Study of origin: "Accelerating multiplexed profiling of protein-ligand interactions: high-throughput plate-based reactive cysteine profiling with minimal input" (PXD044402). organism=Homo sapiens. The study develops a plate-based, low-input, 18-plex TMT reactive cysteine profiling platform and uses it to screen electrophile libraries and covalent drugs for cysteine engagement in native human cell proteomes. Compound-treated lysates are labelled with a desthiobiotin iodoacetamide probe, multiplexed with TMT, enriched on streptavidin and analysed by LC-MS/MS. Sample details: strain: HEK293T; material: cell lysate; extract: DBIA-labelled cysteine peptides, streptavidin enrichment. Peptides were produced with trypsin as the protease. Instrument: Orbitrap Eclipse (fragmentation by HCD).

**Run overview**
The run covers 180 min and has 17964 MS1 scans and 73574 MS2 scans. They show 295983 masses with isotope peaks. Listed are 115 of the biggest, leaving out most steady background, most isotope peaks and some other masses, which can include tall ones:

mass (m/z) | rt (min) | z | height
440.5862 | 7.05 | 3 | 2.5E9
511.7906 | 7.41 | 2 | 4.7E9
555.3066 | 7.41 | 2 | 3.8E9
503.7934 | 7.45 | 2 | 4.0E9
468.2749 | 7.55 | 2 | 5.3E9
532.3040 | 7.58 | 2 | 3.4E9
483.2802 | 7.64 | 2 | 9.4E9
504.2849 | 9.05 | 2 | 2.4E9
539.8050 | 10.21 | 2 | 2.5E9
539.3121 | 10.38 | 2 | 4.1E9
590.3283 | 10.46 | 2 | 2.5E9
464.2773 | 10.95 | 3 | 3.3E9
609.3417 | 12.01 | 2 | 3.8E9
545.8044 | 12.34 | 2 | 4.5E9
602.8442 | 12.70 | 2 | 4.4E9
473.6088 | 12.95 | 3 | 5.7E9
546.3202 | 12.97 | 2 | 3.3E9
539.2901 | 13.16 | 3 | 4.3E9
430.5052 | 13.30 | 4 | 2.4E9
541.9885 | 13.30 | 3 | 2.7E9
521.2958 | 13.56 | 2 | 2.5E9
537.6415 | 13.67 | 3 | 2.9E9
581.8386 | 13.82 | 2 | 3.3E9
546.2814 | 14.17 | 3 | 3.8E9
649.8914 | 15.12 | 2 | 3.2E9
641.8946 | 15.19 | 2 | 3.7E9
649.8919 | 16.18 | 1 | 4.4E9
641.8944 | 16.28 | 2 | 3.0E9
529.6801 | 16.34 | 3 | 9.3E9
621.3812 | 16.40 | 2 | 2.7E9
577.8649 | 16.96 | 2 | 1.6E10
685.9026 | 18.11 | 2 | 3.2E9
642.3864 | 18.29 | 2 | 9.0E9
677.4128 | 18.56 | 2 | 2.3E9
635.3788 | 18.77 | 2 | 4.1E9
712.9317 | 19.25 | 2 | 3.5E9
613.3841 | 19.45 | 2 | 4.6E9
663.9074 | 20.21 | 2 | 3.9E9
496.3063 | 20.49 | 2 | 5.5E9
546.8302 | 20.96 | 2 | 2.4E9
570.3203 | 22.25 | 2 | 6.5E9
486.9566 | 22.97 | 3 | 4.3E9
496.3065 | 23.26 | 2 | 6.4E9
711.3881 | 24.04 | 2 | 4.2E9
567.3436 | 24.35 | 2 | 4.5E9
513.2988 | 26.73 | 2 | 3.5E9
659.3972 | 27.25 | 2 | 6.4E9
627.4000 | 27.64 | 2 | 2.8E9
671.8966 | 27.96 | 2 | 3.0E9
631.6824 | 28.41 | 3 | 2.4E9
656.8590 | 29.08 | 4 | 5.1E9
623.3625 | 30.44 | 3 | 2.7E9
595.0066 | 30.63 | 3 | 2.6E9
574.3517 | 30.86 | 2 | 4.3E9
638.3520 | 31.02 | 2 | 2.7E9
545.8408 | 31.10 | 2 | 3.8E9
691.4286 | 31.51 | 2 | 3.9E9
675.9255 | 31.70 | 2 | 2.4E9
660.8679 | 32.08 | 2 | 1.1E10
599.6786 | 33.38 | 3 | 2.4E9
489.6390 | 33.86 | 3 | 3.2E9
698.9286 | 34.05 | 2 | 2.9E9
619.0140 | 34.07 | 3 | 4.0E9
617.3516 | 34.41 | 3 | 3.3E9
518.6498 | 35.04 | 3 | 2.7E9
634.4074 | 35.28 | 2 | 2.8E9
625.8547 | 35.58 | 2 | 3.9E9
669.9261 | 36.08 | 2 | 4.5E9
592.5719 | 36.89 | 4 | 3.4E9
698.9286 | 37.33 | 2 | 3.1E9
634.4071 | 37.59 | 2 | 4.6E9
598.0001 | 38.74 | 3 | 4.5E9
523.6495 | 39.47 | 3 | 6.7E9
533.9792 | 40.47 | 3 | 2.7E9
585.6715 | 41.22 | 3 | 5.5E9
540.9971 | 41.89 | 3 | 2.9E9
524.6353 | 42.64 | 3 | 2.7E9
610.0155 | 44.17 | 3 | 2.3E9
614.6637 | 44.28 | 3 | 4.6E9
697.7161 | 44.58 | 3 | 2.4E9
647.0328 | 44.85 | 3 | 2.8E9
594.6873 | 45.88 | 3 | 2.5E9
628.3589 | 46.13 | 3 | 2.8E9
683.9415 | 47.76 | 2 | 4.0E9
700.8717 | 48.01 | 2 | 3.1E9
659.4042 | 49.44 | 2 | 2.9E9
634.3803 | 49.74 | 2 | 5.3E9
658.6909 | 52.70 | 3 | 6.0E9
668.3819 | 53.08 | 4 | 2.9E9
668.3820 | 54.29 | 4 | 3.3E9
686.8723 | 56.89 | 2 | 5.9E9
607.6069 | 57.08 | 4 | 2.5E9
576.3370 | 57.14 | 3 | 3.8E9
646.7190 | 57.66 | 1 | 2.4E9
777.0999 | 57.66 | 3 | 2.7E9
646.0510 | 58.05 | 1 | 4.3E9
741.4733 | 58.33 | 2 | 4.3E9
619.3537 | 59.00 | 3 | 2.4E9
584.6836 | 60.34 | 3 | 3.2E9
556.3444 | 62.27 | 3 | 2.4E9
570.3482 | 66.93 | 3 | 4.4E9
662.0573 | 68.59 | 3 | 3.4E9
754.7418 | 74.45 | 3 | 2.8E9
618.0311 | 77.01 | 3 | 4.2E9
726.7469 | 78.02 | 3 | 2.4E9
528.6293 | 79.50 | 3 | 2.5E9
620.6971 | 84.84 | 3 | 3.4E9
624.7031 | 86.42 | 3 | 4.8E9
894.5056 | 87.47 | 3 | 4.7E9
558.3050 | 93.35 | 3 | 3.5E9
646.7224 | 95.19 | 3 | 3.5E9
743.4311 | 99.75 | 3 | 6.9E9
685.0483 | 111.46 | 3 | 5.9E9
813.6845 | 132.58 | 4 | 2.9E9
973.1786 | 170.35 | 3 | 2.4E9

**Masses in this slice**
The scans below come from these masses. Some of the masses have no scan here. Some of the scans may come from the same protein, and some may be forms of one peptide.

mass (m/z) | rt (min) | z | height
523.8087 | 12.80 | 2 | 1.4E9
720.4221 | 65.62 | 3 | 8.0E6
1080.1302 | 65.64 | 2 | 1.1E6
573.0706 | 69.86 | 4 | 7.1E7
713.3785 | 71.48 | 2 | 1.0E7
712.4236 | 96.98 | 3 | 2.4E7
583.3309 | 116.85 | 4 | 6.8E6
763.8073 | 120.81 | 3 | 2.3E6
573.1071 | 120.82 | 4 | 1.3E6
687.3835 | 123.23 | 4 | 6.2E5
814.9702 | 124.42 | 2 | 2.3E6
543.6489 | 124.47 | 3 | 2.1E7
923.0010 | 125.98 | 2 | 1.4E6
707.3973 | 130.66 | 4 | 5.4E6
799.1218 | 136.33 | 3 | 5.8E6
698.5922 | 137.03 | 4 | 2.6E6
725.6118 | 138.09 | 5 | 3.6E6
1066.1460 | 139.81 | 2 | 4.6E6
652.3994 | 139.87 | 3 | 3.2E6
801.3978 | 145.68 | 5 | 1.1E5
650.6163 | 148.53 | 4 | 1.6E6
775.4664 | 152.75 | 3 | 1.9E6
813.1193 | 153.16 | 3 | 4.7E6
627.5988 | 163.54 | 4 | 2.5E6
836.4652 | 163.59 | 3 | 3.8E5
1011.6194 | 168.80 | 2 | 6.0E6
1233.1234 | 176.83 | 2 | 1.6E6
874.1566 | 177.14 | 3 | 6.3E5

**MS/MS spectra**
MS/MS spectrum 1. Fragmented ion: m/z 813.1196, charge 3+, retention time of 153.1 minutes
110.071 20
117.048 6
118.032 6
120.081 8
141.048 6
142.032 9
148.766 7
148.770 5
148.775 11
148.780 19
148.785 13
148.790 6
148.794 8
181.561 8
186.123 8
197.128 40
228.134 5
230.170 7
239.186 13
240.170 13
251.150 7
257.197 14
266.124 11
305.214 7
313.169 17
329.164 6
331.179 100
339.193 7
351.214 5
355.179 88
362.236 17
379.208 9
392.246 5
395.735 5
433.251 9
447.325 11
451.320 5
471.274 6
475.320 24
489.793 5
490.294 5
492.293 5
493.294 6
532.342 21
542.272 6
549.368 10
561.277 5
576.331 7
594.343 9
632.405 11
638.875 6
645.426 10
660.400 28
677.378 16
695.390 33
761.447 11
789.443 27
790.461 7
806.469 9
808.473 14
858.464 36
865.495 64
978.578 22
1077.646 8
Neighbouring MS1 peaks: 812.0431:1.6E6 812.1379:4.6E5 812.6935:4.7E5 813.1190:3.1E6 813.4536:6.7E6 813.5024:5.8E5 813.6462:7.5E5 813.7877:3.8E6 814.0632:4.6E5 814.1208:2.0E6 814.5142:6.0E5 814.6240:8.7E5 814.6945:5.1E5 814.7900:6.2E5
Fragment matches: 392.246 [b1]; 493.294 [b2]; 594.343 [b3]; 695.390 [b4]; 808.473 [b5]; 865.495 [b6]; 978.578 [b7]; 1077.646 [b8]; 576.331 [b3-H2O]; 677.378 [b4-H2O]; 790.461 [b5-H2O]; 266.124 [GAH internal]; 379.208 [LGAH internal]; 542.272 [HLYQ internal]; 110.071 [immonium H]; 120.081 [immonium F]; 305.214 [whole tag]
Putative peptide: (+304.21)-STTTIGLVQALGAHLYQNVF - 90%
Protein: C-1-tetrahydrofolate synthase, cytoplasmic (MTHFD1, P11586)

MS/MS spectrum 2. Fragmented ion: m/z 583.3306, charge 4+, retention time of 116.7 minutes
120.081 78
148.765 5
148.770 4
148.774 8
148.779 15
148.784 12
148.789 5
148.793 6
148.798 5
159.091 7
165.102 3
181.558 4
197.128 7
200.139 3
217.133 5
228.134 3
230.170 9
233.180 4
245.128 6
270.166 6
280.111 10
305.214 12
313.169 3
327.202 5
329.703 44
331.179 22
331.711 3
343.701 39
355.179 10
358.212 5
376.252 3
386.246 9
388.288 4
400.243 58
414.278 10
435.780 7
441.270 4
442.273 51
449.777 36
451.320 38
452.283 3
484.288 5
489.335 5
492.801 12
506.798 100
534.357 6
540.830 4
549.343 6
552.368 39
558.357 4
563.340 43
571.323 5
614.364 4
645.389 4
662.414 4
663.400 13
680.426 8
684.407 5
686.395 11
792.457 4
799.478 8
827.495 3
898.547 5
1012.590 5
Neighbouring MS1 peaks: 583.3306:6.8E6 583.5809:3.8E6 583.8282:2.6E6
Fragment matches: 451.320 [y1]; 552.368 [y2]; 680.426 [y3]; 827.495 [y4]; 442.273 [b1]; 270.166 [b2^2]; 686.395 [b3]; 343.701 [b3^2]; 799.478 [b4]; 400.243 [b4^2]; 898.547 [b5]; 449.777 [b5^2]; 1012.590 [b6]; 506.798 [b6^2]; 563.340 [b7^2]; 534.357 [y2-H2O]; 662.414 [y3-H2O]; 663.400 [y3-NH3]; 331.711 [y3-H2O^2]; 414.278 [a1]; 200.139 [NL-CO internal]; 217.133 [PF-CO internal]; 228.134 [NL internal]; 245.128 [PF internal]; 327.202 [LVN internal]; 358.212 [PFL internal]; 571.323 [PFLVN internal]; 684.407 [PFLVNL internal]; 120.081 [immonium F]; 305.214 [whole tag]
Putative peptide: (+304.21)-HPFLVNLFAC(+57.02)FQTK(+304.21) - 99%
Protein: Serine/threonine-protein kinase N2 (PKN2, Q16513)

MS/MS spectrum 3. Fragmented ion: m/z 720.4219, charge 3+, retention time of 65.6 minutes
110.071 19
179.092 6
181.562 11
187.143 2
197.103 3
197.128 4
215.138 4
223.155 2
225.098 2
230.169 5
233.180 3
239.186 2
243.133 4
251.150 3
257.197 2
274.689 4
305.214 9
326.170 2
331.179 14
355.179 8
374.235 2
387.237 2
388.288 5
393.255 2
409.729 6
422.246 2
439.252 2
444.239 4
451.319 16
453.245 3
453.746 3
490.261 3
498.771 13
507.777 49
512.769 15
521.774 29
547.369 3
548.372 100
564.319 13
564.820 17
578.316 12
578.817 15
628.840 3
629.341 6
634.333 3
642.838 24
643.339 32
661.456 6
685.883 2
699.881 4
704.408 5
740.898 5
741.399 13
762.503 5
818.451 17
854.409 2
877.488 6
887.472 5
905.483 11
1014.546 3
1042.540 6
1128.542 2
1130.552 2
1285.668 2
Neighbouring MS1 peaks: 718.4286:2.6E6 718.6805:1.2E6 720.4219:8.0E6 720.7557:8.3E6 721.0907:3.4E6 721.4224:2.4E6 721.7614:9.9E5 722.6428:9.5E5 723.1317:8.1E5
Fragment matches: 451.319 [y1]; 548.372 [y2]; 274.689 [y2^2]; 704.408 [b3]; 818.451 [b4]; 409.729 [b4^2]; 741.399 [b7^2]; 547.369 [a2]; 305.214 [whole tag]
Putative peptide: (+304.21)-RNENAC(+57.02)K(+304.21)GAPK(+304.21) selected as M+2 - 95%
Protein: Aspartyl/asparaginyl beta-hydroxylase (ASPH, Q12797)

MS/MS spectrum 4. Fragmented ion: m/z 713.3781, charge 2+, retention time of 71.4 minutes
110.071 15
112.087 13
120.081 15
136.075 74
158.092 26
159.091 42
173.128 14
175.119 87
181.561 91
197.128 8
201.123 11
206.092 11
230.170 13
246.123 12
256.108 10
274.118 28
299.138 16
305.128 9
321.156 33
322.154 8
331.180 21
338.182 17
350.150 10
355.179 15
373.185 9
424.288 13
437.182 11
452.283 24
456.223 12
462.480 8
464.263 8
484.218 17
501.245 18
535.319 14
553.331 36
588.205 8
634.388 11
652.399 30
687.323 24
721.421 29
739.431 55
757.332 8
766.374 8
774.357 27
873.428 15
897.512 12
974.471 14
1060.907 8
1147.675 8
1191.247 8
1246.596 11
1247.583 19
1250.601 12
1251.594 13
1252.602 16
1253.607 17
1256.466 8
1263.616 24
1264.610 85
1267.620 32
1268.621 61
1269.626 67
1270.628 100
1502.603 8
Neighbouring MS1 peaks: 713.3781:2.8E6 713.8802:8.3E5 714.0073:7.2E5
Fragment matches: 175.119 [y1]; 338.182 [y2]; 501.245 [y3]; 687.323 [y4]; 774.357 [y5]; 873.428 [y6]; 974.471 [y7]; 452.283 [b1]; 553.331 [b2]; 652.399 [b3]; 739.431 [b4]; 158.092 [y1-NH3]; 321.156 [y2-NH3]; 484.218 [y3-NH3]; 757.332 [y5-NH3]; 535.319 [b2-H2O]; 634.388 [b3-H2O]; 721.421 [b4-H2O]; 424.288 [a1]; 173.128 [TV-CO internal]; 201.123 [TV internal]; 246.123 [SW-CO internal]; 256.108 [SW-H2O internal]; 274.118 [SW internal]; 322.154 [WY-CO internal]; 350.150 [WY internal]; 355.179 [VSW-H2O internal]; 373.185 [VSW internal]; 437.182 [SWY internal]; 112.087 [immonium R-NH3]; 120.081 [immonium F]; 136.075 [immonium Y]; 159.091 [immonium W]
Putative peptide: (+304.21)-FTVSWYYR - 99%
Protein: Prostaglandin F2 receptor negative regulator (PTGFRN, Q9P2B2)

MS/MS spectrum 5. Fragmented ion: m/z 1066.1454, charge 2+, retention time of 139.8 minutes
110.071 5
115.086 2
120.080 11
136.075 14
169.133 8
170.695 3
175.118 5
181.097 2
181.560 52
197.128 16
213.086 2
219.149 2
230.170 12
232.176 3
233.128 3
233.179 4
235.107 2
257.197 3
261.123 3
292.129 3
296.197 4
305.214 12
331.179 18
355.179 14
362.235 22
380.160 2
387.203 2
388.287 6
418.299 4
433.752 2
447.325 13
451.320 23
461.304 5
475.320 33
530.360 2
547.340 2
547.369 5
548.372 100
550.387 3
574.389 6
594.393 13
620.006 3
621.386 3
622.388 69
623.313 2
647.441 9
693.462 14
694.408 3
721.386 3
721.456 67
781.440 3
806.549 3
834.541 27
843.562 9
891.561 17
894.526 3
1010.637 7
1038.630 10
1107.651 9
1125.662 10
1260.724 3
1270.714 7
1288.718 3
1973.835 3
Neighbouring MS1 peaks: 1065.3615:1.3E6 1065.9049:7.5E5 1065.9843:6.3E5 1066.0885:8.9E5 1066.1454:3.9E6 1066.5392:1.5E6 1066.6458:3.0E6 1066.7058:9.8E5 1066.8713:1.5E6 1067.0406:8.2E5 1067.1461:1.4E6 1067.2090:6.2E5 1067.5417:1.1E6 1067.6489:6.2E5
Fragment matches: 451.320 [y1]; 548.372 [y2]; 647.441 [y3]; 843.562 [y5]; 362.235 [b1]; 475.320 [b2]; 622.388 [b3]; 721.456 [b4]; 834.541 [b5]; 891.561 [b6]; 1038.630 [b7]; 1125.662 [b8]; 1288.718 [b9]; 530.360 [y2-H2O]; 1107.651 [b8-H2O]; 1270.714 [b9-H2O]; 447.325 [a2]; 594.393 [a3]; 693.462 [a4]; 806.549 [a5]; 1010.637 [a7]; 1260.724 [a9]; 169.133 [PV-CO internal]; 197.128 [PV internal]; 233.128 [YP-CO internal]; 235.107 [FS internal]; 261.123 [YP internal]; 292.129 [GFS internal]; 296.197 [PVV internal]; 120.080 [immonium F]; 136.075 [immonium Y]; 305.214 [whole tag]
Putative peptide: (+304.21)-GIFVIGFSYPVVPK(+304.21) - 99%
Protein: 2-amino-3-ketobutyrate coenzyme A ligase, mitochondrial (GCAT, O75600)

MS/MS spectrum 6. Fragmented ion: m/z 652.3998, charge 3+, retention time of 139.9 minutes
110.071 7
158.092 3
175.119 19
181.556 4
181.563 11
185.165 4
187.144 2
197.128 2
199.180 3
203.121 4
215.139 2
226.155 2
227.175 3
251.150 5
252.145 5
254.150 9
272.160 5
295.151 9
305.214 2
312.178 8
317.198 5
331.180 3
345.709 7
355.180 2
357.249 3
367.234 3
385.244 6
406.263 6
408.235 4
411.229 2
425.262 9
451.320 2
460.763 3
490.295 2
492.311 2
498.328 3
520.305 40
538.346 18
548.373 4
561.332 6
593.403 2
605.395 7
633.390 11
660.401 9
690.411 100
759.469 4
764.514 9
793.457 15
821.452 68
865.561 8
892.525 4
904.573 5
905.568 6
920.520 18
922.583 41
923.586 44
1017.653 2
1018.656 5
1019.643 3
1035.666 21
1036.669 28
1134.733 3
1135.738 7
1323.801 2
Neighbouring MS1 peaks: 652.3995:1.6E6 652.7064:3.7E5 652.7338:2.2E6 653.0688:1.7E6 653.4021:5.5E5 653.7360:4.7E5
Fragment matches: 175.119 [y1]; 312.178 [y2]; 425.262 [y3]; 538.346 [y4]; 764.514 [y6]; 865.561 [y7]; 922.583 [y8]; 1035.666 [y9]; 1134.733 [y10]; 406.263 [b1]; 520.305 [b2]; 633.390 [b3]; 690.411 [b4]; 821.452 [b5]; 920.520 [b6]; 158.092 [y1-NH3]; 295.151 [y2-NH3]; 408.235 [y3-NH3]; 904.573 [y8-H2O]; 1017.653 [y9-H2O]; 492.311 [a2]; 605.395 [a3]; 793.457 [a5]; 892.525 [a6]; 187.144 [TL-CO internal]; 197.128 [TL-H2O internal]; 199.180 [LI-CO internal]; 215.139 [TL internal]; 227.175 [LI internal]; 251.150 [LH internal]; 254.150 [LGT-H2O internal]; 272.160 [LGT internal]; 385.244 [LGTL internal]; 110.071 [immonium H]; 305.214 [whole tag]; 923.586 [y8 iso1]; 1036.669 [y9 iso1]
Putative peptide: (+304.21)-TNLGMVLGTLILLHR - 99%
Protein: Paladin (PALD1, Q9ULE6)

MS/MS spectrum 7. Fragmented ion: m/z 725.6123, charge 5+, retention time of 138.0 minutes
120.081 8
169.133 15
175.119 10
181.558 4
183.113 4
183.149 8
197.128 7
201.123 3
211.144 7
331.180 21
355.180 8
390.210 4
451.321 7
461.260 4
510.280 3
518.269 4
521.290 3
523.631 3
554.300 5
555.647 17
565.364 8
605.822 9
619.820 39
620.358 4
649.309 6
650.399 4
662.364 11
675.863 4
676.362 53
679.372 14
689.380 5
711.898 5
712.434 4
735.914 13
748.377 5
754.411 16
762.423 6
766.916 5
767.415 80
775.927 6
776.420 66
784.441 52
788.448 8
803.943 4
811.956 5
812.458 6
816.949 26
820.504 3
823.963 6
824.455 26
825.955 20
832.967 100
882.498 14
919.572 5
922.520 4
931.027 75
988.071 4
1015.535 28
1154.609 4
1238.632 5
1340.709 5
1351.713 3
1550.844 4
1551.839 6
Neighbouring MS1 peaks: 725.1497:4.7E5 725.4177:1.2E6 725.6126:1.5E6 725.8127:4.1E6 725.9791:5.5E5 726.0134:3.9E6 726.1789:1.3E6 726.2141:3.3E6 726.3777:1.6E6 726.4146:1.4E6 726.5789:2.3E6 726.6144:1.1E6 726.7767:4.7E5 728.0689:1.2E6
Fragment matches: 175.119 [y1]; 390.210 [y4]; 518.269 [y5]; 649.309 [y6]; 748.377 [y7]; 1015.535 [y10]; 679.372 [y13^2]; 735.914 [y14^2]; 784.441 [y15^2]; 832.967 [y16^2]; 555.647 [y16^3]; 461.260 [b5^2]; 554.300 [b6^2]; 1238.632 [b7]; 619.820 [b7^2]; 1351.713 [b8]; 676.362 [b8^2]; 1551.839 [b10]; 776.420 [b10^2]; 825.955 [b11^2]; 882.498 [b12^2]; 931.027 [b13^2]; 1154.609 [y11-NH3]; 1340.709 [y13-NH3]; 1550.844 [y15-NH3]; 775.927 [y15-NH3^2]; 823.963 [y16-H2O^2]; 824.455 [y16-NH3^2]; 767.415 [b10-H2O^2]; 816.949 [b11-H2O^2]; 169.133 [PV-CO internal]; 183.113 [VT-H2O internal]; 183.149 [LP-CO internal]; 197.128 [PV internal]; 201.123 [VT internal]; 211.144 [LP internal]; 650.399 [PPLSVR internal]
Putative peptide: (+304.21)-YARPEWMIVTVLPVPPLSVRPAVVMQGSAR - 98%
Protein: DNA-directed RNA polymerase II subunit RPB1 (POLR2A, P24928)

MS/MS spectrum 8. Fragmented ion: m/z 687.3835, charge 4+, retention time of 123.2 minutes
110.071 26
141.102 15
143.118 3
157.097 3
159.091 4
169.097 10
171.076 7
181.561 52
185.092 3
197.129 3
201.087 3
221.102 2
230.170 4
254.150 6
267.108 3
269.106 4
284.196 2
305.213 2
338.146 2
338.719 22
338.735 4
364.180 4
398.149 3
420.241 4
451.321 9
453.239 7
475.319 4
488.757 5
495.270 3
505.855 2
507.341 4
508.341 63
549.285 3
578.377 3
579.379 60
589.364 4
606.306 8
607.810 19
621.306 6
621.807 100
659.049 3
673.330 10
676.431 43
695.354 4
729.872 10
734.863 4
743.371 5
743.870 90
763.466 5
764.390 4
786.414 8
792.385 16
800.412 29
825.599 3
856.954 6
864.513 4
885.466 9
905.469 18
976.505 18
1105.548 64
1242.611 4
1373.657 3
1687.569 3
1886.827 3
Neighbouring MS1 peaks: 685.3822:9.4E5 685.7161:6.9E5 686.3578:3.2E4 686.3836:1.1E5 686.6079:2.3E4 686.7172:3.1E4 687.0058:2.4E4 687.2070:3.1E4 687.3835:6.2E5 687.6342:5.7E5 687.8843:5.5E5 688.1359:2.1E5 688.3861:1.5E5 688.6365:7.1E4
Fragment matches: 451.321 [y1]; 508.341 [y2]; 579.379 [y3]; 676.431 [y4]; 338.719 [y4^2]; 763.466 [y5]; 864.513 [y6]; 420.241 [b1]; 549.285 [b2]; 606.306 [b3]; 792.385 [b4]; 905.469 [b5]; 976.505 [b6]; 1105.548 [b7]; 1242.611 [b8]; 621.807 [b8^2]; 1373.657 [b9]; 743.870 [b10^2]; 800.412 [b11^2]; 856.954 [b12^2]; 885.466 [b13^2]; 734.863 [b10-H2O^2]; 764.390 [a4]; 141.102 [PA-CO internal]; 157.097 [SP-CO internal]; 169.097 [PA internal]; 185.092 [SP internal]; 201.087 [AE internal]; 267.108 [EH internal]; 269.106 [HM internal]; 284.196 [ILG internal]; 338.146 [AEH internal]; 398.149 [EHM internal]; 110.071 [immonium H]; 159.091 [immonium W]; 305.213 [whole tag]
Putative peptide: (+304.21)-DEGWLAEHMLILGITSPAGK(+304.21) - 99%
Protein: Phosphoenolpyruvate carboxykinase [GTP], mitochondrial (PCK2, Q16822)

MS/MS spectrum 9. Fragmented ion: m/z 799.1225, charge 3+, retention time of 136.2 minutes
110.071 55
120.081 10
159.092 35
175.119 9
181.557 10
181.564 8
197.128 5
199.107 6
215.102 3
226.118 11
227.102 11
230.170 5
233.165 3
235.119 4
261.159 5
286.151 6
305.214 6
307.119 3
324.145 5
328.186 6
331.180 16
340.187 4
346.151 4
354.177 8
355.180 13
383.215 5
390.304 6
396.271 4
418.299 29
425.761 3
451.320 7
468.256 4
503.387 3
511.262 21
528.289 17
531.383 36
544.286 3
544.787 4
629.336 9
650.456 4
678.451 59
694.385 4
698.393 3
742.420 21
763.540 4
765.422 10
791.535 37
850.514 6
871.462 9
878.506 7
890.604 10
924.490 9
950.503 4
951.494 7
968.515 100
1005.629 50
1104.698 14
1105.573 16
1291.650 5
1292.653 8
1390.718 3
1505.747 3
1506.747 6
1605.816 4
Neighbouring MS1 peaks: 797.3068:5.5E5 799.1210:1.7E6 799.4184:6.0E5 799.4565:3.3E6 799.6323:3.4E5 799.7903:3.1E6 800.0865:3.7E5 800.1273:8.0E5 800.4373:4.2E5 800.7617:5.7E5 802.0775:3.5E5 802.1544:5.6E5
Fragment matches: 175.119 [y1]; 528.289 [y4]; 629.336 [y5]; 742.420 [y6]; 871.462 [y7]; 968.515 [y8]; 1105.573 [y9]; 1291.650 [y10]; 1390.718 [y11]; 1505.747 [y12]; 418.299 [b1]; 531.383 [b2]; 678.451 [b3]; 791.535 [b4]; 890.604 [b5]; 1005.629 [b6]; 1104.698 [b7]; 286.151 [y2-NH3]; 511.262 [y4-NH3]; 950.503 [y8-H2O]; 951.494 [y8-NH3]; 544.286 [y9-H2O^2]; 390.304 [a1]; 503.387 [a2]; 650.456 [a3]; 763.540 [a4]; 199.107 [TP internal]; 215.102 [VD internal]; 226.118 [PQ internal]; 227.102 [PE internal]; 233.165 [IF-CO internal]; 235.119 [HP internal]; 261.159 [IF internal]; 324.145 [WH internal]; 328.186 [IVD internal]; 340.187 [PEL internal]; 354.177 [PQQ internal]; 110.071 [immonium H]; 120.081 [immonium F]; 159.092 [immonium W]; 305.214 [whole tag]; 544.787 [y9-H2O^2 iso1]
Putative peptide: (+304.21)-LIFIVDVWHPELTPQQR - 99%
Protein: Aspartyl/asparaginyl beta-hydroxylase (ASPH, Q12797)

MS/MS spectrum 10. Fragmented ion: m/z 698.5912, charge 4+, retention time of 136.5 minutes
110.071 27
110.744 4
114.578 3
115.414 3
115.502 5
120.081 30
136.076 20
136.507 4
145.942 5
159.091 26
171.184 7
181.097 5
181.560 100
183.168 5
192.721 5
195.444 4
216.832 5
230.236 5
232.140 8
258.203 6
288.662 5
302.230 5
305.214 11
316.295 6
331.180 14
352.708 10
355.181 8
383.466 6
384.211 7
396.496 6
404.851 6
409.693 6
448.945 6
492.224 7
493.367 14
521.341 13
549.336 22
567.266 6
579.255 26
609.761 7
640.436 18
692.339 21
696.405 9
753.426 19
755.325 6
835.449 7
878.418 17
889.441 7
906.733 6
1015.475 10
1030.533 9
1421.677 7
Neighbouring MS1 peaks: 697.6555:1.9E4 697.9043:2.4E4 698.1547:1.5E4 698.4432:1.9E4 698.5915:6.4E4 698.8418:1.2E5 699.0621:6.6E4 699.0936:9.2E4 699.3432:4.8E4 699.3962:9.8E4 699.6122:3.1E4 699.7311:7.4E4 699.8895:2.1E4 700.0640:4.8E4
Fragment matches: 232.140 [y2]; 181.097 [y3^2]; 492.224 [y4]; 579.255 [y5]; 692.339 [y6]; 878.418 [y7]; 1015.475 [y8]; 549.336 [b2]; 696.405 [b3]; 753.426 [b4]; 1030.533 [b6]; 521.341 [a2]; 110.071 [immonium H]; 120.081 [immonium F]; 136.076 [immonium Y]; 159.091 [immonium W]; 305.214 [whole tag]
Putative peptide: (+304.21)-PFFGYNFGHYLEHWLSMEGR - 99%
Protein: Phosphoenolpyruvate carboxykinase [GTP], mitochondrial (PCK2, Q16822)

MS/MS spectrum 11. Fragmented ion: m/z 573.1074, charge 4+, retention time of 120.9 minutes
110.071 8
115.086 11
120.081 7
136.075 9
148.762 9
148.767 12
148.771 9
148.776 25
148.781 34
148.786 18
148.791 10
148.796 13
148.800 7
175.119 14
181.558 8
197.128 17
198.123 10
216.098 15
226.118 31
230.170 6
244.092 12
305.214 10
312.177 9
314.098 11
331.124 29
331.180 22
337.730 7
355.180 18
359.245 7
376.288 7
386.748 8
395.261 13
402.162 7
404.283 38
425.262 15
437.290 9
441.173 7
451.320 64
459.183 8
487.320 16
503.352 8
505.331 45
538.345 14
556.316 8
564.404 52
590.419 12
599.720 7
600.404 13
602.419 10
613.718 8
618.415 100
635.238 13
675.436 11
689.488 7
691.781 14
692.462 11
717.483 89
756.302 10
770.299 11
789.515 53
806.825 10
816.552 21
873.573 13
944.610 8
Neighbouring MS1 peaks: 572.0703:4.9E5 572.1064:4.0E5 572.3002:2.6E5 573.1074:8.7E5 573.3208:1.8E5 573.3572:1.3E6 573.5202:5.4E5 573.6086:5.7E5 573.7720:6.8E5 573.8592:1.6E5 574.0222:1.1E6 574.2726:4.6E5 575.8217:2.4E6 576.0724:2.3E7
Fragment matches: 451.320 [y1]; 564.404 [y2]; 692.462 [y3]; 789.515 [y4]; 395.261 [y4^2]; 404.283 [b1]; 505.331 [b2]; 618.415 [b3]; 717.483 [b4]; 816.552 [b5]; 873.573 [b6]; 944.610 [b7]; 675.436 [y3-NH3]; 386.748 [y4-NH3^2]; 487.320 [b2-H2O]; 600.404 [b3-H2O]; 376.288 [a1]; 590.419 [a3]; 689.488 [a4]; 198.123 [PQ-CO internal]; 216.098 [SQ internal]; 226.118 [PQ internal]; 244.092 [QD internal]; 331.124 [SQD internal]; 402.162 [ASQD internal]; 305.214 [whole tag]
Putative peptide: (+304.21)-VTLVVGASQDIIPQLK(+304.21) - 99%
Protein: Catechol O-methyltransferase (COMT, P21964)

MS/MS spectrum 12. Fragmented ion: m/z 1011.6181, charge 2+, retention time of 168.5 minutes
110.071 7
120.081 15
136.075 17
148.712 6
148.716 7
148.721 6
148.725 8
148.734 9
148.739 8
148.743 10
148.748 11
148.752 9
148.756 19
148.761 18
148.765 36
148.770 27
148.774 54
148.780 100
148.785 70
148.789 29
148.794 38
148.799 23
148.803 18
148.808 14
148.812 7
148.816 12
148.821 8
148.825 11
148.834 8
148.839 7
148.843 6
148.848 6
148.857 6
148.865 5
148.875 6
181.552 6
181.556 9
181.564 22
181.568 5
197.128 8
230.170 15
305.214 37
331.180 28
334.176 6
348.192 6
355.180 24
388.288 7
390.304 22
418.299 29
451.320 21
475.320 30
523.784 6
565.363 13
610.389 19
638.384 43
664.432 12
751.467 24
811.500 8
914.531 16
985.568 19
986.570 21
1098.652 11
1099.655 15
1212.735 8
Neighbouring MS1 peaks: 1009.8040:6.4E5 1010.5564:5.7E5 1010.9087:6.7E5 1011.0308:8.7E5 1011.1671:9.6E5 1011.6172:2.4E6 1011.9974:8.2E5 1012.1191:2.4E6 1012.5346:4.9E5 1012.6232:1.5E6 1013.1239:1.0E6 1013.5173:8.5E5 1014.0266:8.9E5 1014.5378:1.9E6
Fragment matches: 451.320 [y1]; 565.363 [y2]; 664.432 [y3]; 811.500 [y4]; 418.299 [b1]; 475.320 [b2]; 638.384 [b3]; 751.467 [b4]; 914.531 [b5]; 985.568 [b6]; 1098.652 [b7]; 390.304 [a1]; 610.389 [a3]; 334.176 [GYI internal]; 348.192 [IYA internal]; 120.081 [immonium F]; 136.075 [immonium Y]; 305.214 [whole tag]; 986.570 [b6 iso1]
Putative peptide: (+304.21)-IGYIYALLFVNK(+304.21) - 99%
Protein: Glutathione S-transferase LANCL1 (LANCL1, O43813)

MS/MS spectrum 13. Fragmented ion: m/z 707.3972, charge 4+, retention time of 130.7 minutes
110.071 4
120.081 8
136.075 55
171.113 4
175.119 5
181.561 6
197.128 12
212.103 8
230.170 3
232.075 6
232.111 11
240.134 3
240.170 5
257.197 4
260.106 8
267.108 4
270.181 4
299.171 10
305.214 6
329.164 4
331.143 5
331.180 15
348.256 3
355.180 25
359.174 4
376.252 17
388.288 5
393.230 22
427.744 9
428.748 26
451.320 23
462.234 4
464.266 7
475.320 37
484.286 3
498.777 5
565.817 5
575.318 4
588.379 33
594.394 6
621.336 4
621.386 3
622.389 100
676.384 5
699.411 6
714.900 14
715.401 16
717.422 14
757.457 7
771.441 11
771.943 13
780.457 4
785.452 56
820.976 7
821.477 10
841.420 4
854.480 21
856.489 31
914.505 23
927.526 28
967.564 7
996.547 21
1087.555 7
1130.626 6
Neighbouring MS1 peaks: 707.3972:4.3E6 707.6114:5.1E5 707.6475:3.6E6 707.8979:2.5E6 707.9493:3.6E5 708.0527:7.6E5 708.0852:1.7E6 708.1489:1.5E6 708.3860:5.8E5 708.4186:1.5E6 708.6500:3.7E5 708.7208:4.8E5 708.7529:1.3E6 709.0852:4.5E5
Fragment matches: 451.320 [y1]; 588.379 [y2]; 717.422 [y3]; 854.480 [y4]; 427.744 [y4^2]; 967.564 [y5]; 484.286 [y5^2]; 1130.626 [y6]; 565.817 [y6^2]; 714.900 [y9^2]; 771.441 [y10^2]; 820.976 [y11^2]; 376.252 [b1]; 475.320 [b2]; 622.389 [b3]; 785.452 [b4]; 856.489 [b5]; 927.526 [b6]; 1087.555 [b7]; 699.411 [y3-H2O]; 621.336 [y7-NH3^2]; 348.256 [a1]; 594.394 [a3]; 757.457 [a4]; 171.113 [LG internal]; 232.075 [AC(+57.02) internal]; 232.111 [C(+57.02)V-CO internal]; 260.106 [C(+57.02)V internal]; 267.108 [HE internal]; 270.181 [VLG internal]; 299.171 [GLQ internal]; 331.143 [AC(+57.02)V internal]; 359.174 [C(+57.02)VV internal]; 462.234 [GLQY internal]; 110.071 [immonium H]; 120.081 [immonium F]; 136.075 [immonium Y]; 305.214 [whole tag]; 715.401 [y9^2 iso1]; 771.943 [y10^2 iso1]; 821.477 [y11^2 iso1]
Putative peptide: (+304.21)-AVFYAAC(+57.02)VVLGLQYLHEHK(+304.21) - 99%
Protein: Serine/threonine-protein kinase N2 (PKN2, Q16513)

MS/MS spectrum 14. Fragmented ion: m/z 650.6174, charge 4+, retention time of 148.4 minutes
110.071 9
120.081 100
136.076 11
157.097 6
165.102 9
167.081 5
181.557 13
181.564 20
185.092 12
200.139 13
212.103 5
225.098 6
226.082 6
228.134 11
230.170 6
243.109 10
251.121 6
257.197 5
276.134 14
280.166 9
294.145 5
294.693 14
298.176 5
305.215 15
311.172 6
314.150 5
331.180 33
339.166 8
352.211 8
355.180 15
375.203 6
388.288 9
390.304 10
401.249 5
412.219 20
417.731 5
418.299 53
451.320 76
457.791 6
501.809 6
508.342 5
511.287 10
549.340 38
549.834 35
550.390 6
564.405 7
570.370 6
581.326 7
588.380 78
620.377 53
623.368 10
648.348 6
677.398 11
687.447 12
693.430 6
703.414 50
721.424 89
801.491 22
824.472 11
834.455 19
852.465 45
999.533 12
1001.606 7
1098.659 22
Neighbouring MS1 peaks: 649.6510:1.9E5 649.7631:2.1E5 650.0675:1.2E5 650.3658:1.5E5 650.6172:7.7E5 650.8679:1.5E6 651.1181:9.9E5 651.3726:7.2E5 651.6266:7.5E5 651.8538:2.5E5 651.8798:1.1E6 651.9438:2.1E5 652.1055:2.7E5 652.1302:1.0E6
Fragment matches: 451.320 [y1]; 588.380 [y2]; 294.693 [y2^2]; 687.447 [y3]; 801.491 [y4]; 401.249 [y4^2]; 457.791 [y5^2]; 1001.606 [y6]; 1098.659 [y7]; 549.834 [y7^2]; 623.368 [y8^2]; 418.299 [b1]; 549.340 [b2]; 620.377 [b3]; 721.424 [b4]; 852.465 [b5]; 999.533 [b6]; 570.370 [y2-H2O]; 703.414 [b4-H2O]; 834.455 [b5-H2O]; 390.304 [a1]; 693.430 [a4]; 824.472 [a5]; 157.097 [PS-CO internal]; 167.081 [PS-H2O internal]; 185.092 [PS internal]; 200.139 [NL-CO internal]; 228.134 [NL internal]; 243.109 [QN internal]; 276.134 [FQ internal]; 280.166 [PSI-H2O internal]; 298.176 [PSI internal]; 375.203 [NLF internal]; 412.219 [PSIN internal]; 511.287 [PSINV internal]; 648.348 [PSINVH internal]; 110.071 [immonium H]; 120.081 [immonium F]; 305.215 [whole tag]
Putative peptide: (+304.21)-LMATMFQNLFPSINVHK(+304.21) - 99%
Protein: Suppressor of SWI4 1 homolog (PPAN, Q9NQ55)

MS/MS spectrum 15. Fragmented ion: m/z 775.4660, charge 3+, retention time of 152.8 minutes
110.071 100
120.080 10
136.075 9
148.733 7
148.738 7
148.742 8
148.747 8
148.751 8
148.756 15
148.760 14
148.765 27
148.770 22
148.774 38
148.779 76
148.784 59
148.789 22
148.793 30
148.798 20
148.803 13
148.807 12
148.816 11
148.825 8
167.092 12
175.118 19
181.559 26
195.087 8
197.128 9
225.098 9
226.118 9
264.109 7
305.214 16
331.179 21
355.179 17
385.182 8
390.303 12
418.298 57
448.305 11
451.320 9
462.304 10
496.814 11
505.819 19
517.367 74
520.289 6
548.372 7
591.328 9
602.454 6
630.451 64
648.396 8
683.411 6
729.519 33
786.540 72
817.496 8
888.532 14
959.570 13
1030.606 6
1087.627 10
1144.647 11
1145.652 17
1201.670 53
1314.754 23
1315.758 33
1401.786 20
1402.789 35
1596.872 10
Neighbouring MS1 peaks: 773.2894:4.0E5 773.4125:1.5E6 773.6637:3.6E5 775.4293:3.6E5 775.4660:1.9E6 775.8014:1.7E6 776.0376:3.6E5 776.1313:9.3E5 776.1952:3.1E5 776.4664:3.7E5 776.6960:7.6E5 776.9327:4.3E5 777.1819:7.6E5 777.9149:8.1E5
Fragment matches: 175.118 [y1]; 520.289 [y4]; 591.328 [y5]; 817.496 [y7]; 888.532 [y8]; 959.570 [y9]; 1030.606 [y10]; 1087.627 [y11]; 1144.647 [y12]; 1201.670 [y13]; 1314.754 [y14]; 1401.786 [y15]; 418.298 [b1]; 517.367 [b2]; 630.451 [b3]; 729.519 [b4]; 786.540 [b5]; 462.304 [b6^2]; 505.819 [b7^2]; 683.411 [b12^2]; 496.814 [b7-H2O^2]; 390.303 [a1]; 602.454 [a3]; 167.092 [GH-CO internal]; 195.087 [GH internal]; 225.098 [HS internal]; 110.071 [immonium H]; 305.214 [whole tag]; 1315.758 [y14 iso1]
Putative peptide: (+304.21)-LVIVGHSLGGGAAALLATMLR - 99%
Protein: Diacylglycerol lipase-beta (DAGLB, Q8NCG7)

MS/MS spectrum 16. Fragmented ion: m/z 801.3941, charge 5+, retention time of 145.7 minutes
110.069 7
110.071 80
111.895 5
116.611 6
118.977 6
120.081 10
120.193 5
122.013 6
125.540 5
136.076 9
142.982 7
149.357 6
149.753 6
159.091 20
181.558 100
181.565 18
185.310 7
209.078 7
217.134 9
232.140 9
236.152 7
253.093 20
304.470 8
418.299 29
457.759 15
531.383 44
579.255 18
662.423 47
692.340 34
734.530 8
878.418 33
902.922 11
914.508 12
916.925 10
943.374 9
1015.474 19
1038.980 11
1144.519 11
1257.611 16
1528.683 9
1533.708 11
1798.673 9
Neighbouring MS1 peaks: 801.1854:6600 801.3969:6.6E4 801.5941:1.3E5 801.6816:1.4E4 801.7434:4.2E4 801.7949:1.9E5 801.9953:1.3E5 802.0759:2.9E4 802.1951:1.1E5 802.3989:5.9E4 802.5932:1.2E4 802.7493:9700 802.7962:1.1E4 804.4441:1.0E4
Against scan 10, this peptide measures about 1211.60 Da heavier. Shared peaks include scan 10's y2, y5, y6, y7 and y8.
Fragment matches: 232.140 [y2]; 579.255 [y5]; 692.340 [y6]; 878.418 [y7]; 1015.474 [y8]; 1144.519 [y9]; 1257.611 [y10]; 418.299 [b1]; 531.383 [b2]; 662.423 [b3]; 914.508 [b5]; 457.759 [b5^2]; 253.093 [HD internal]; 110.071 [immonium H]; 120.081 [immonium F]; 136.076 [immonium Y]; 159.091 [immonium W]
Putative peptide: (+304.21)-IIMHDPFAMRPFFGYNFGHYLEHWLSMEGR - 90%
Protein: Phosphoenolpyruvate carboxykinase [GTP], mitochondrial (PCK2, Q16822)

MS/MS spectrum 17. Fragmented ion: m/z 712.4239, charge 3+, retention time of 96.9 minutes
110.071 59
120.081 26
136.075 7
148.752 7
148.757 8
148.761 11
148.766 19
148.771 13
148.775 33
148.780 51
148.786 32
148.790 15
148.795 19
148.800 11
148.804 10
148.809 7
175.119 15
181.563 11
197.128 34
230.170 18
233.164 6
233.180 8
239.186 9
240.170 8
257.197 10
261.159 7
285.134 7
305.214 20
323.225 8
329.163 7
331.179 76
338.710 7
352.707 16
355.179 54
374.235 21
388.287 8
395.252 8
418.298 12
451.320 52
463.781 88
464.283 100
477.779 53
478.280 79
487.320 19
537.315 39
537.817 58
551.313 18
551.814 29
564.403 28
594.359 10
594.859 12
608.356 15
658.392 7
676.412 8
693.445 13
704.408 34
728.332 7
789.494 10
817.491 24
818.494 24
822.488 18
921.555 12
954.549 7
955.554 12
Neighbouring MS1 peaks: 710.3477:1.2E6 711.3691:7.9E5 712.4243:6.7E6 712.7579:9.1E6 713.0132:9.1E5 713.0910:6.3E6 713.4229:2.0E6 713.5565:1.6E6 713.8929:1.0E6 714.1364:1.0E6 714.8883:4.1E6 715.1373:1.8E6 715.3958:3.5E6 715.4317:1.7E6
Fragment matches: 451.320 [y1]; 564.403 [y2]; 693.445 [y3]; 658.392 [y8^2]; 818.494 [b5]; 955.554 [b6]; 478.280 [b6^2]; 338.710 [y3-NH3^2]; 110.071 [immonium H]; 305.214 [whole tag]
Putative peptide: (+304.21)-VAITEHTEVREIK(+304.21) selected as M+2 - 50%
Protein: Abnormal spindle-like microcephaly-associated protein (ASPM, Q8IZT6), if the peptide is right

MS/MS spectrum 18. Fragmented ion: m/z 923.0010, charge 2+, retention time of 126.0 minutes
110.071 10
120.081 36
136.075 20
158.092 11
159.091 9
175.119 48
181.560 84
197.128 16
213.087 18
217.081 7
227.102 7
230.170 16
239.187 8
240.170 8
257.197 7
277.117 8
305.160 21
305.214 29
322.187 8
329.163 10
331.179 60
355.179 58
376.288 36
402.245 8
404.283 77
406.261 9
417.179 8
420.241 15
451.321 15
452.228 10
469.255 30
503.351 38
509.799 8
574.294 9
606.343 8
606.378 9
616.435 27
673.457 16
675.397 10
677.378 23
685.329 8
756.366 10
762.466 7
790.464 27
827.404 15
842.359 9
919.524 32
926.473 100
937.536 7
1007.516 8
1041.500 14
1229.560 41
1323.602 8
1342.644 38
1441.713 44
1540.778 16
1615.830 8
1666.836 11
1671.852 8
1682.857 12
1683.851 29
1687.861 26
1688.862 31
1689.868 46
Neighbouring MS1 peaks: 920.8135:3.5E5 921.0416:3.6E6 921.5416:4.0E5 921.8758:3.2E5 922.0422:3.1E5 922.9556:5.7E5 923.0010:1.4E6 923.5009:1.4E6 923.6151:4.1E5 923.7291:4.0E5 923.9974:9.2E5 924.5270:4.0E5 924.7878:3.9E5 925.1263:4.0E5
Fragment matches: 175.119 [y1]; 322.187 [y2]; 469.255 [y3]; 685.329 [y5]; 756.366 [y6]; 827.404 [y7]; 926.473 [y8]; 1041.500 [y9]; 1229.560 [y11]; 1342.644 [y12]; 1441.713 [y13]; 404.283 [b1]; 503.351 [b2]; 616.435 [b3]; 673.457 [b4]; 919.524 [b6]; 158.092 [y1-NH3]; 305.160 [y2-NH3]; 452.228 [y3-NH3]; 376.288 [a1]; 217.081 [SE internal]; 277.117 [EF internal]; 417.179 [IGMD internal]; 120.081 [immonium F]; 305.214 [whole tag]
Putative peptide: (+304.21)-VVIGMDVAASEFFR - 99%
Protein: Alpha-enolase (ENO1, P06733)

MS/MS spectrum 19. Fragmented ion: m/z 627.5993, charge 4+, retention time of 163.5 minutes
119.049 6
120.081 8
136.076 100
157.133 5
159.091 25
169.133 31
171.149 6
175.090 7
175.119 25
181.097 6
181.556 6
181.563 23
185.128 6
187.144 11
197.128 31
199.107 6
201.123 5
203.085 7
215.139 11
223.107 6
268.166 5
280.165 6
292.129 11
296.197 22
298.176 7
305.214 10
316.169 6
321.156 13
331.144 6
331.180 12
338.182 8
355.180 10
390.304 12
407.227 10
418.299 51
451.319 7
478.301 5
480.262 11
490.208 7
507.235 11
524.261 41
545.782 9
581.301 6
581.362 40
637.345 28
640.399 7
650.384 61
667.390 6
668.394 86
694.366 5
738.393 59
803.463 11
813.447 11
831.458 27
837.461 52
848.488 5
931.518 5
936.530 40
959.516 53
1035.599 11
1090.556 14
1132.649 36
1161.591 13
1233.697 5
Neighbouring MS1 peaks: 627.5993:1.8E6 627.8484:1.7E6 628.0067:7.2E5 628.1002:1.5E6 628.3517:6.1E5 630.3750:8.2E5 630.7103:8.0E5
Fragment matches: 175.119 [y1]; 338.182 [y2]; 524.261 [y3]; 637.345 [y4]; 738.393 [y5]; 837.461 [y6]; 936.530 [y7]; 1035.599 [y8]; 1132.649 [y9]; 1233.697 [y10]; 418.299 [b1]; 581.362 [b2]; 668.394 [b3]; 831.458 [b4]; 959.516 [b5]; 1090.556 [b6]; 1161.591 [b7]; 321.156 [y2-NH3]; 507.235 [y3-NH3]; 650.384 [b3-H2O]; 813.447 [b4-H2O]; 390.304 [a1]; 640.399 [a3]; 803.463 [a4]; 931.518 [a5]; 157.133 [AL-CO internal]; 169.133 [PV-CO internal]; 175.090 [MA-CO internal]; 181.097 [TP-H2O internal]; 185.128 [AL internal]; 187.144 [LT-CO internal]; 197.128 [PV internal]; 199.107 [TP internal]; 201.123 [VT internal]; 203.085 [MA internal]; 215.139 [LT internal]; 280.165 [TPV-H2O internal]; 292.129 [YQ internal]; 296.197 [PVV internal]; 298.176 [TPV internal]; 316.169 [MAL internal]; 331.144 [QMA internal]; 136.076 [immonium Y]; 159.091 [immonium W]; 305.214 [whole tag]
Putative peptide: (+304.21)-IYSYQMALTPVVVTLWYR - 99%
Protein: Cyclin-dependent kinase 4 (CDK4, P11802)

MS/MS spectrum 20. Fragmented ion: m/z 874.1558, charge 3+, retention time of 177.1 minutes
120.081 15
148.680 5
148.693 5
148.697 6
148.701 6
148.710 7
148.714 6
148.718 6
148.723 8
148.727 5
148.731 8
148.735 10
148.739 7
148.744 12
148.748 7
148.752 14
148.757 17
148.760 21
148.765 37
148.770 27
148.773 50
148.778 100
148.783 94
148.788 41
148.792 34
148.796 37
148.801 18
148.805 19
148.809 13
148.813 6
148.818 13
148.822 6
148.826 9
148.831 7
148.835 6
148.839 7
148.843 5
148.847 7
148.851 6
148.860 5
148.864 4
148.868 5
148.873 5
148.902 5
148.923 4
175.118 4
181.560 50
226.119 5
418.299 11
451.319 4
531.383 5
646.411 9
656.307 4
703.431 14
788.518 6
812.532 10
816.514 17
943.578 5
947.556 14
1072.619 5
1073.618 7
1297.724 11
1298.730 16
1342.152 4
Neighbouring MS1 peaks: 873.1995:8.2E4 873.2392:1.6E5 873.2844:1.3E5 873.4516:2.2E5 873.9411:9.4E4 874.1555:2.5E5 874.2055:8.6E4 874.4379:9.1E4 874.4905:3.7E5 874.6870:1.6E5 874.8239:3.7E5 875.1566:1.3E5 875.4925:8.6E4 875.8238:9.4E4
Fragment matches: 175.118 [y1]; 812.532 [y8]; 943.578 [y9]; 1072.619 [y10]; 1297.724 [y12]; 418.299 [b1]; 531.383 [b2]; 646.411 [b3]; 703.431 [b4]; 816.514 [b5]; 947.556 [b6]; 788.518 [a5]; 120.081 [immonium F]; 1298.730 [y12 iso1]
Putative peptide: (+304.21)-LLDGLMFQTPQEMGLIVIAAR - 90%
Protein: Biotin--protein ligase (HLCS, P50747)

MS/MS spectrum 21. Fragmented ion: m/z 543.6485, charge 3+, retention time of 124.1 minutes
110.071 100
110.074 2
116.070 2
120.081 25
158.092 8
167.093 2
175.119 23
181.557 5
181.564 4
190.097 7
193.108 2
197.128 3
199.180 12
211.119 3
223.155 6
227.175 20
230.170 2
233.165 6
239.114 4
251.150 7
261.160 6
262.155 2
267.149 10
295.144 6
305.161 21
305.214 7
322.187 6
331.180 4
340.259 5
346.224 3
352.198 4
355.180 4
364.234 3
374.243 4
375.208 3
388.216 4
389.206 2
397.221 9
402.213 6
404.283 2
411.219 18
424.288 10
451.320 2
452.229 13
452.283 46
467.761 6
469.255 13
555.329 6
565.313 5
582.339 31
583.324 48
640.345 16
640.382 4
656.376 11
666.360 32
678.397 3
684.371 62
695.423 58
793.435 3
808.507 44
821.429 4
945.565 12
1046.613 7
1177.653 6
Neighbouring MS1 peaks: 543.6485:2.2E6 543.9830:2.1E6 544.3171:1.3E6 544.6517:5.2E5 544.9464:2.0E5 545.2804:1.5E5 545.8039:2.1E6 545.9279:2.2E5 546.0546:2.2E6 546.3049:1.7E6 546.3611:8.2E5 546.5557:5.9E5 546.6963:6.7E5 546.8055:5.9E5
Fragment matches: 175.119 [y1]; 322.187 [y2]; 469.255 [y3]; 582.339 [y4]; 695.423 [y5]; 808.507 [y6]; 945.565 [y7]; 1046.613 [y8]; 1177.653 [y9]; 452.283 [b1]; 583.324 [b2]; 684.371 [b3]; 821.429 [b4]; 411.219 [b4^2]; 467.761 [b5^2]; 158.092 [y1-NH3]; 305.161 [y2-NH3]; 452.229 [y3-NH3]; 678.397 [y5-NH3]; 565.313 [b2-H2O]; 666.360 [b3-H2O]; 402.213 [b4-H2O^2]; 424.288 [a1]; 555.329 [a2]; 656.376 [a3]; 793.435 [a4]; 199.180 [LI-CO internal]; 211.119 [TH-CO internal]; 223.155 [HL-CO internal]; 227.175 [LI internal]; 233.165 [LF-CO internal]; 239.114 [TH internal]; 251.150 [HL internal]; 261.160 [LF internal]; 267.149 [FF-CO internal]; 295.144 [FF internal]; 340.259 [LIL internal]; 352.198 [THL internal]; 364.234 [HLI internal]; 374.243 [ILF internal]; 110.071 [immonium H]; 120.081 [immonium F]; 305.214 [whole tag]
Putative peptide: (+304.21)-FMTHLILFFR - 99%
Protein: Nuclear pore complex protein Nup107 (NUP107, P57740)

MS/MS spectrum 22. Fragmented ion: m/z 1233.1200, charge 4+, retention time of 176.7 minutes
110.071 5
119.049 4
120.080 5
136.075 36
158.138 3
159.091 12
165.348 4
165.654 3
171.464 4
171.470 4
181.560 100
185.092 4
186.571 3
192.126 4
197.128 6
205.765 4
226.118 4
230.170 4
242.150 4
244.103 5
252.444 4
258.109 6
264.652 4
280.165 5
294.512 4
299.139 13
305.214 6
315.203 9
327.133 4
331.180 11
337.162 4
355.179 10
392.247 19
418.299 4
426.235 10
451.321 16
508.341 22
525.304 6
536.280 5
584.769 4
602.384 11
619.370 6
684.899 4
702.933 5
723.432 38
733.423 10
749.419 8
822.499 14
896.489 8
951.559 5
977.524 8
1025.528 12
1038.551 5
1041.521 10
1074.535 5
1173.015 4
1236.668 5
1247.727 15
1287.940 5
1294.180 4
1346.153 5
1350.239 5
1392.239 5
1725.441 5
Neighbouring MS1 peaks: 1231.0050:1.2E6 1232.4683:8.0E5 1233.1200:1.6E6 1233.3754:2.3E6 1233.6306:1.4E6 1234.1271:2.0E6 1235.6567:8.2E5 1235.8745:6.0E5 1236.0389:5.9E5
Fragment matches: 451.321 [y1]; 508.341 [y2]; 723.432 [y4]; 822.499 [y5]; 1247.727 [y9]; 392.247 [b1]; 602.384 [b3]; 733.423 [b4]; 896.489 [b5]; 1025.528 [b6]; 1346.153 [b21^2]; 619.370 [y3-NH3]; 242.150 [GLA internal]; 337.162 [GAAH internal]; 426.235 [QPSL internal]; 525.304 [PSLQV internal]; 110.071 [immonium H]; 136.075 [immonium Y]; 159.091 [immonium W]; 305.214 [whole tag]
Putative peptide: (+304.21)-SPLMYEWYQEYYVGAAHGLAGIYYYLM(+15.99)QPSLQVSQGK(+304.21) selected as M+1 - 70%; (+304.21)-SPLMYEWYQEYYVGAAHGLAGIYYYLM(+15.99)Q(+0.98)PSLQVSQGK(+304.21) - 10%
A deamidated peptide is hard to tell from a heavier isotope of the unmodified one.
Protein: Glutathione S-transferase LANCL1 (LANCL1, O43813)

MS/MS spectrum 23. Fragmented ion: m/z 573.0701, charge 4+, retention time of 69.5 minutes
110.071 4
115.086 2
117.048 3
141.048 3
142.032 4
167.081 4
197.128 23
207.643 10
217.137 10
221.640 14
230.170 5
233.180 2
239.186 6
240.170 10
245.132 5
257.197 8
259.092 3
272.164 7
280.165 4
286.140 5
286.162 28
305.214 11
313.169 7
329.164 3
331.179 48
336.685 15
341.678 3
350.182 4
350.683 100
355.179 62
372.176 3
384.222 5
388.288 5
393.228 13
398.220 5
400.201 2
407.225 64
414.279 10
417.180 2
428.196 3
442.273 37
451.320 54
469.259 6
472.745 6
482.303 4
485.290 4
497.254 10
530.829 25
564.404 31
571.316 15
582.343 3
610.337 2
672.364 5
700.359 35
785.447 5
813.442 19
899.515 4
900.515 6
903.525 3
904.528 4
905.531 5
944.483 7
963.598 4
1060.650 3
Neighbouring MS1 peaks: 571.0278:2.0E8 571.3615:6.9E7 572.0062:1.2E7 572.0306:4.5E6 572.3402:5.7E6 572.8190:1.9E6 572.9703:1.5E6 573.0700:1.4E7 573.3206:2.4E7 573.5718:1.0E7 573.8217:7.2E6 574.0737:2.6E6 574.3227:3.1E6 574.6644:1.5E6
Fragment matches: no assignments
Putative peptide: no peptide assigned

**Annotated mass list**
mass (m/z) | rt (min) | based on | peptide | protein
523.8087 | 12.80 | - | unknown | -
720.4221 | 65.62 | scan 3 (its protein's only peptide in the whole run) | (+304.21)-RNENAC(+57.02)K(+304.21)GAPK(+304.21) selected as M+2 | ASPH (rests on one peptide)
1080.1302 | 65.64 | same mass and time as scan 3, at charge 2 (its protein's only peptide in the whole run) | (+304.21)-RNENAC(+57.02)K(+304.21)GAPK(+304.21) selected as M+2 | ASPH (rests on one peptide)
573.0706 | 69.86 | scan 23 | unknown | -
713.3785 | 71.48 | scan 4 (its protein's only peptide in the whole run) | (+304.21)-FTVSWYYR | PTGFRN (rests on one peptide)
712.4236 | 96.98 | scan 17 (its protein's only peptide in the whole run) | (+304.21)-VAITEHTEVREIK(+304.21) selected as M+2 (only a guess) | ASPM, if the peptide is right (rests on one peptide)
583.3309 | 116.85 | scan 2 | (+304.21)-HPFLVNLFAC(+57.02)FQTK(+304.21) | PKN2
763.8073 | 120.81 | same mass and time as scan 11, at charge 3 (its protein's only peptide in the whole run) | (+304.21)-VTLVVGASQDIIPQLK(+304.21) | COMT (rests on one peptide)
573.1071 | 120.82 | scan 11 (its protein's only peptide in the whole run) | (+304.21)-VTLVVGASQDIIPQLK(+304.21) | COMT (rests on one peptide)
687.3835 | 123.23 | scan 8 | (+304.21)-DEGWLAEHMLILGITSPAGK(+304.21) | PCK2
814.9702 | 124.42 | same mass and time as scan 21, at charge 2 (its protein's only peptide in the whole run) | (+304.21)-FMTHLILFFR | NUP107 (rests on one peptide)
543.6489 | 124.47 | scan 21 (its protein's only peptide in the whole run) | (+304.21)-FMTHLILFFR | NUP107 (rests on one peptide)
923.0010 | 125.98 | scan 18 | (+304.21)-VVIGMDVAASEFFR | ENO1
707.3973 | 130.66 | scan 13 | (+304.21)-AVFYAAC(+57.02)VVLGLQYLHEHK(+304.21) | PKN2
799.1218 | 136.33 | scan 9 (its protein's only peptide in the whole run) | (+304.21)-LIFIVDVWHPELTPQQR | ASPH (rests on one peptide)
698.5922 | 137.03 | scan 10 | (+304.21)-PFFGYNFGHYLEHWLSMEGR | PCK2
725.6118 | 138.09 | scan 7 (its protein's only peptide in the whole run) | (+304.21)-YARPEWMIVTVLPVPPLSVRPAVVMQGSAR | POLR2A (rests on one peptide)
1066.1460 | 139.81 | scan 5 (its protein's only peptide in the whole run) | (+304.21)-GIFVIGFSYPVVPK(+304.21) | GCAT (rests on one peptide)
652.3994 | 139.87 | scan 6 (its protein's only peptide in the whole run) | (+304.21)-TNLGMVLGTLILLHR | PALD1 (rests on one peptide)
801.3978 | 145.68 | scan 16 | (+304.21)-IIMHDPFAMRPFFGYNFGHYLEHWLSMEGR | PCK2
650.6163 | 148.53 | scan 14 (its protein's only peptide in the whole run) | (+304.21)-LMATMFQNLFPSINVHK(+304.21) | PPAN (rests on one peptide)
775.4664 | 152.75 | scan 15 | (+304.21)-LVIVGHSLGGGAAALLATMLR | DAGLB
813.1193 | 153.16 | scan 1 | (+304.21)-STTTIGLVQALGAHLYQNVF | MTHFD1
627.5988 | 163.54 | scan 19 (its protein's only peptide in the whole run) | (+304.21)-IYSYQMALTPVVVTLWYR | CDK4 (rests on one peptide)
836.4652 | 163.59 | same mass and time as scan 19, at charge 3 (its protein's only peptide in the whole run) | (+304.21)-IYSYQMALTPVVVTLWYR | CDK4 (rests on one peptide)
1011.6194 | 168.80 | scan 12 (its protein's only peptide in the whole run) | (+304.21)-IGYIYALLFVNK(+304.21) | LANCL1 (rests on one peptide)
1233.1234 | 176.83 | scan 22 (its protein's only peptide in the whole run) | (+304.21)-SPLMYEWYQEYYVGAAHGLAGIYYYLM(+15.99)QPSLQVSQGK(+304.21) selected as M+1 (uncertain) | LANCL1 (rests on one peptide)
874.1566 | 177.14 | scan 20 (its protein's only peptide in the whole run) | (+304.21)-LLDGLMFQTPQEMGLIVIAAR | HLCS (rests on one peptide)

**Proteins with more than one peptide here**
- Scans 2 and 13: 2 peptides of Serine/threonine-protein kinase N2 (PKN2, Q16513). These scans cover residues 717-730 and 759-777 of its 984 residues.
- Scans 3 and 9: 2 peptides of Aspartyl/asparaginyl beta-hydroxylase (ASPH, Q12797). These scans cover residues 636-646 and 736-752 of its 758 residues.
- Scans 8, 10 and 16: 3 peptides of Phosphoenolpyruvate carboxykinase [GTP], mitochondrial (PCK2, Q16822). These scans cover residues 275-294 and 492-521 of its 640 residues.
- Scans 12 and 22: 2 peptides of Glutathione S-transferase LANCL1 (LANCL1, O43813). These scans cover residues 156-167 and 203-239 of its 399 residues.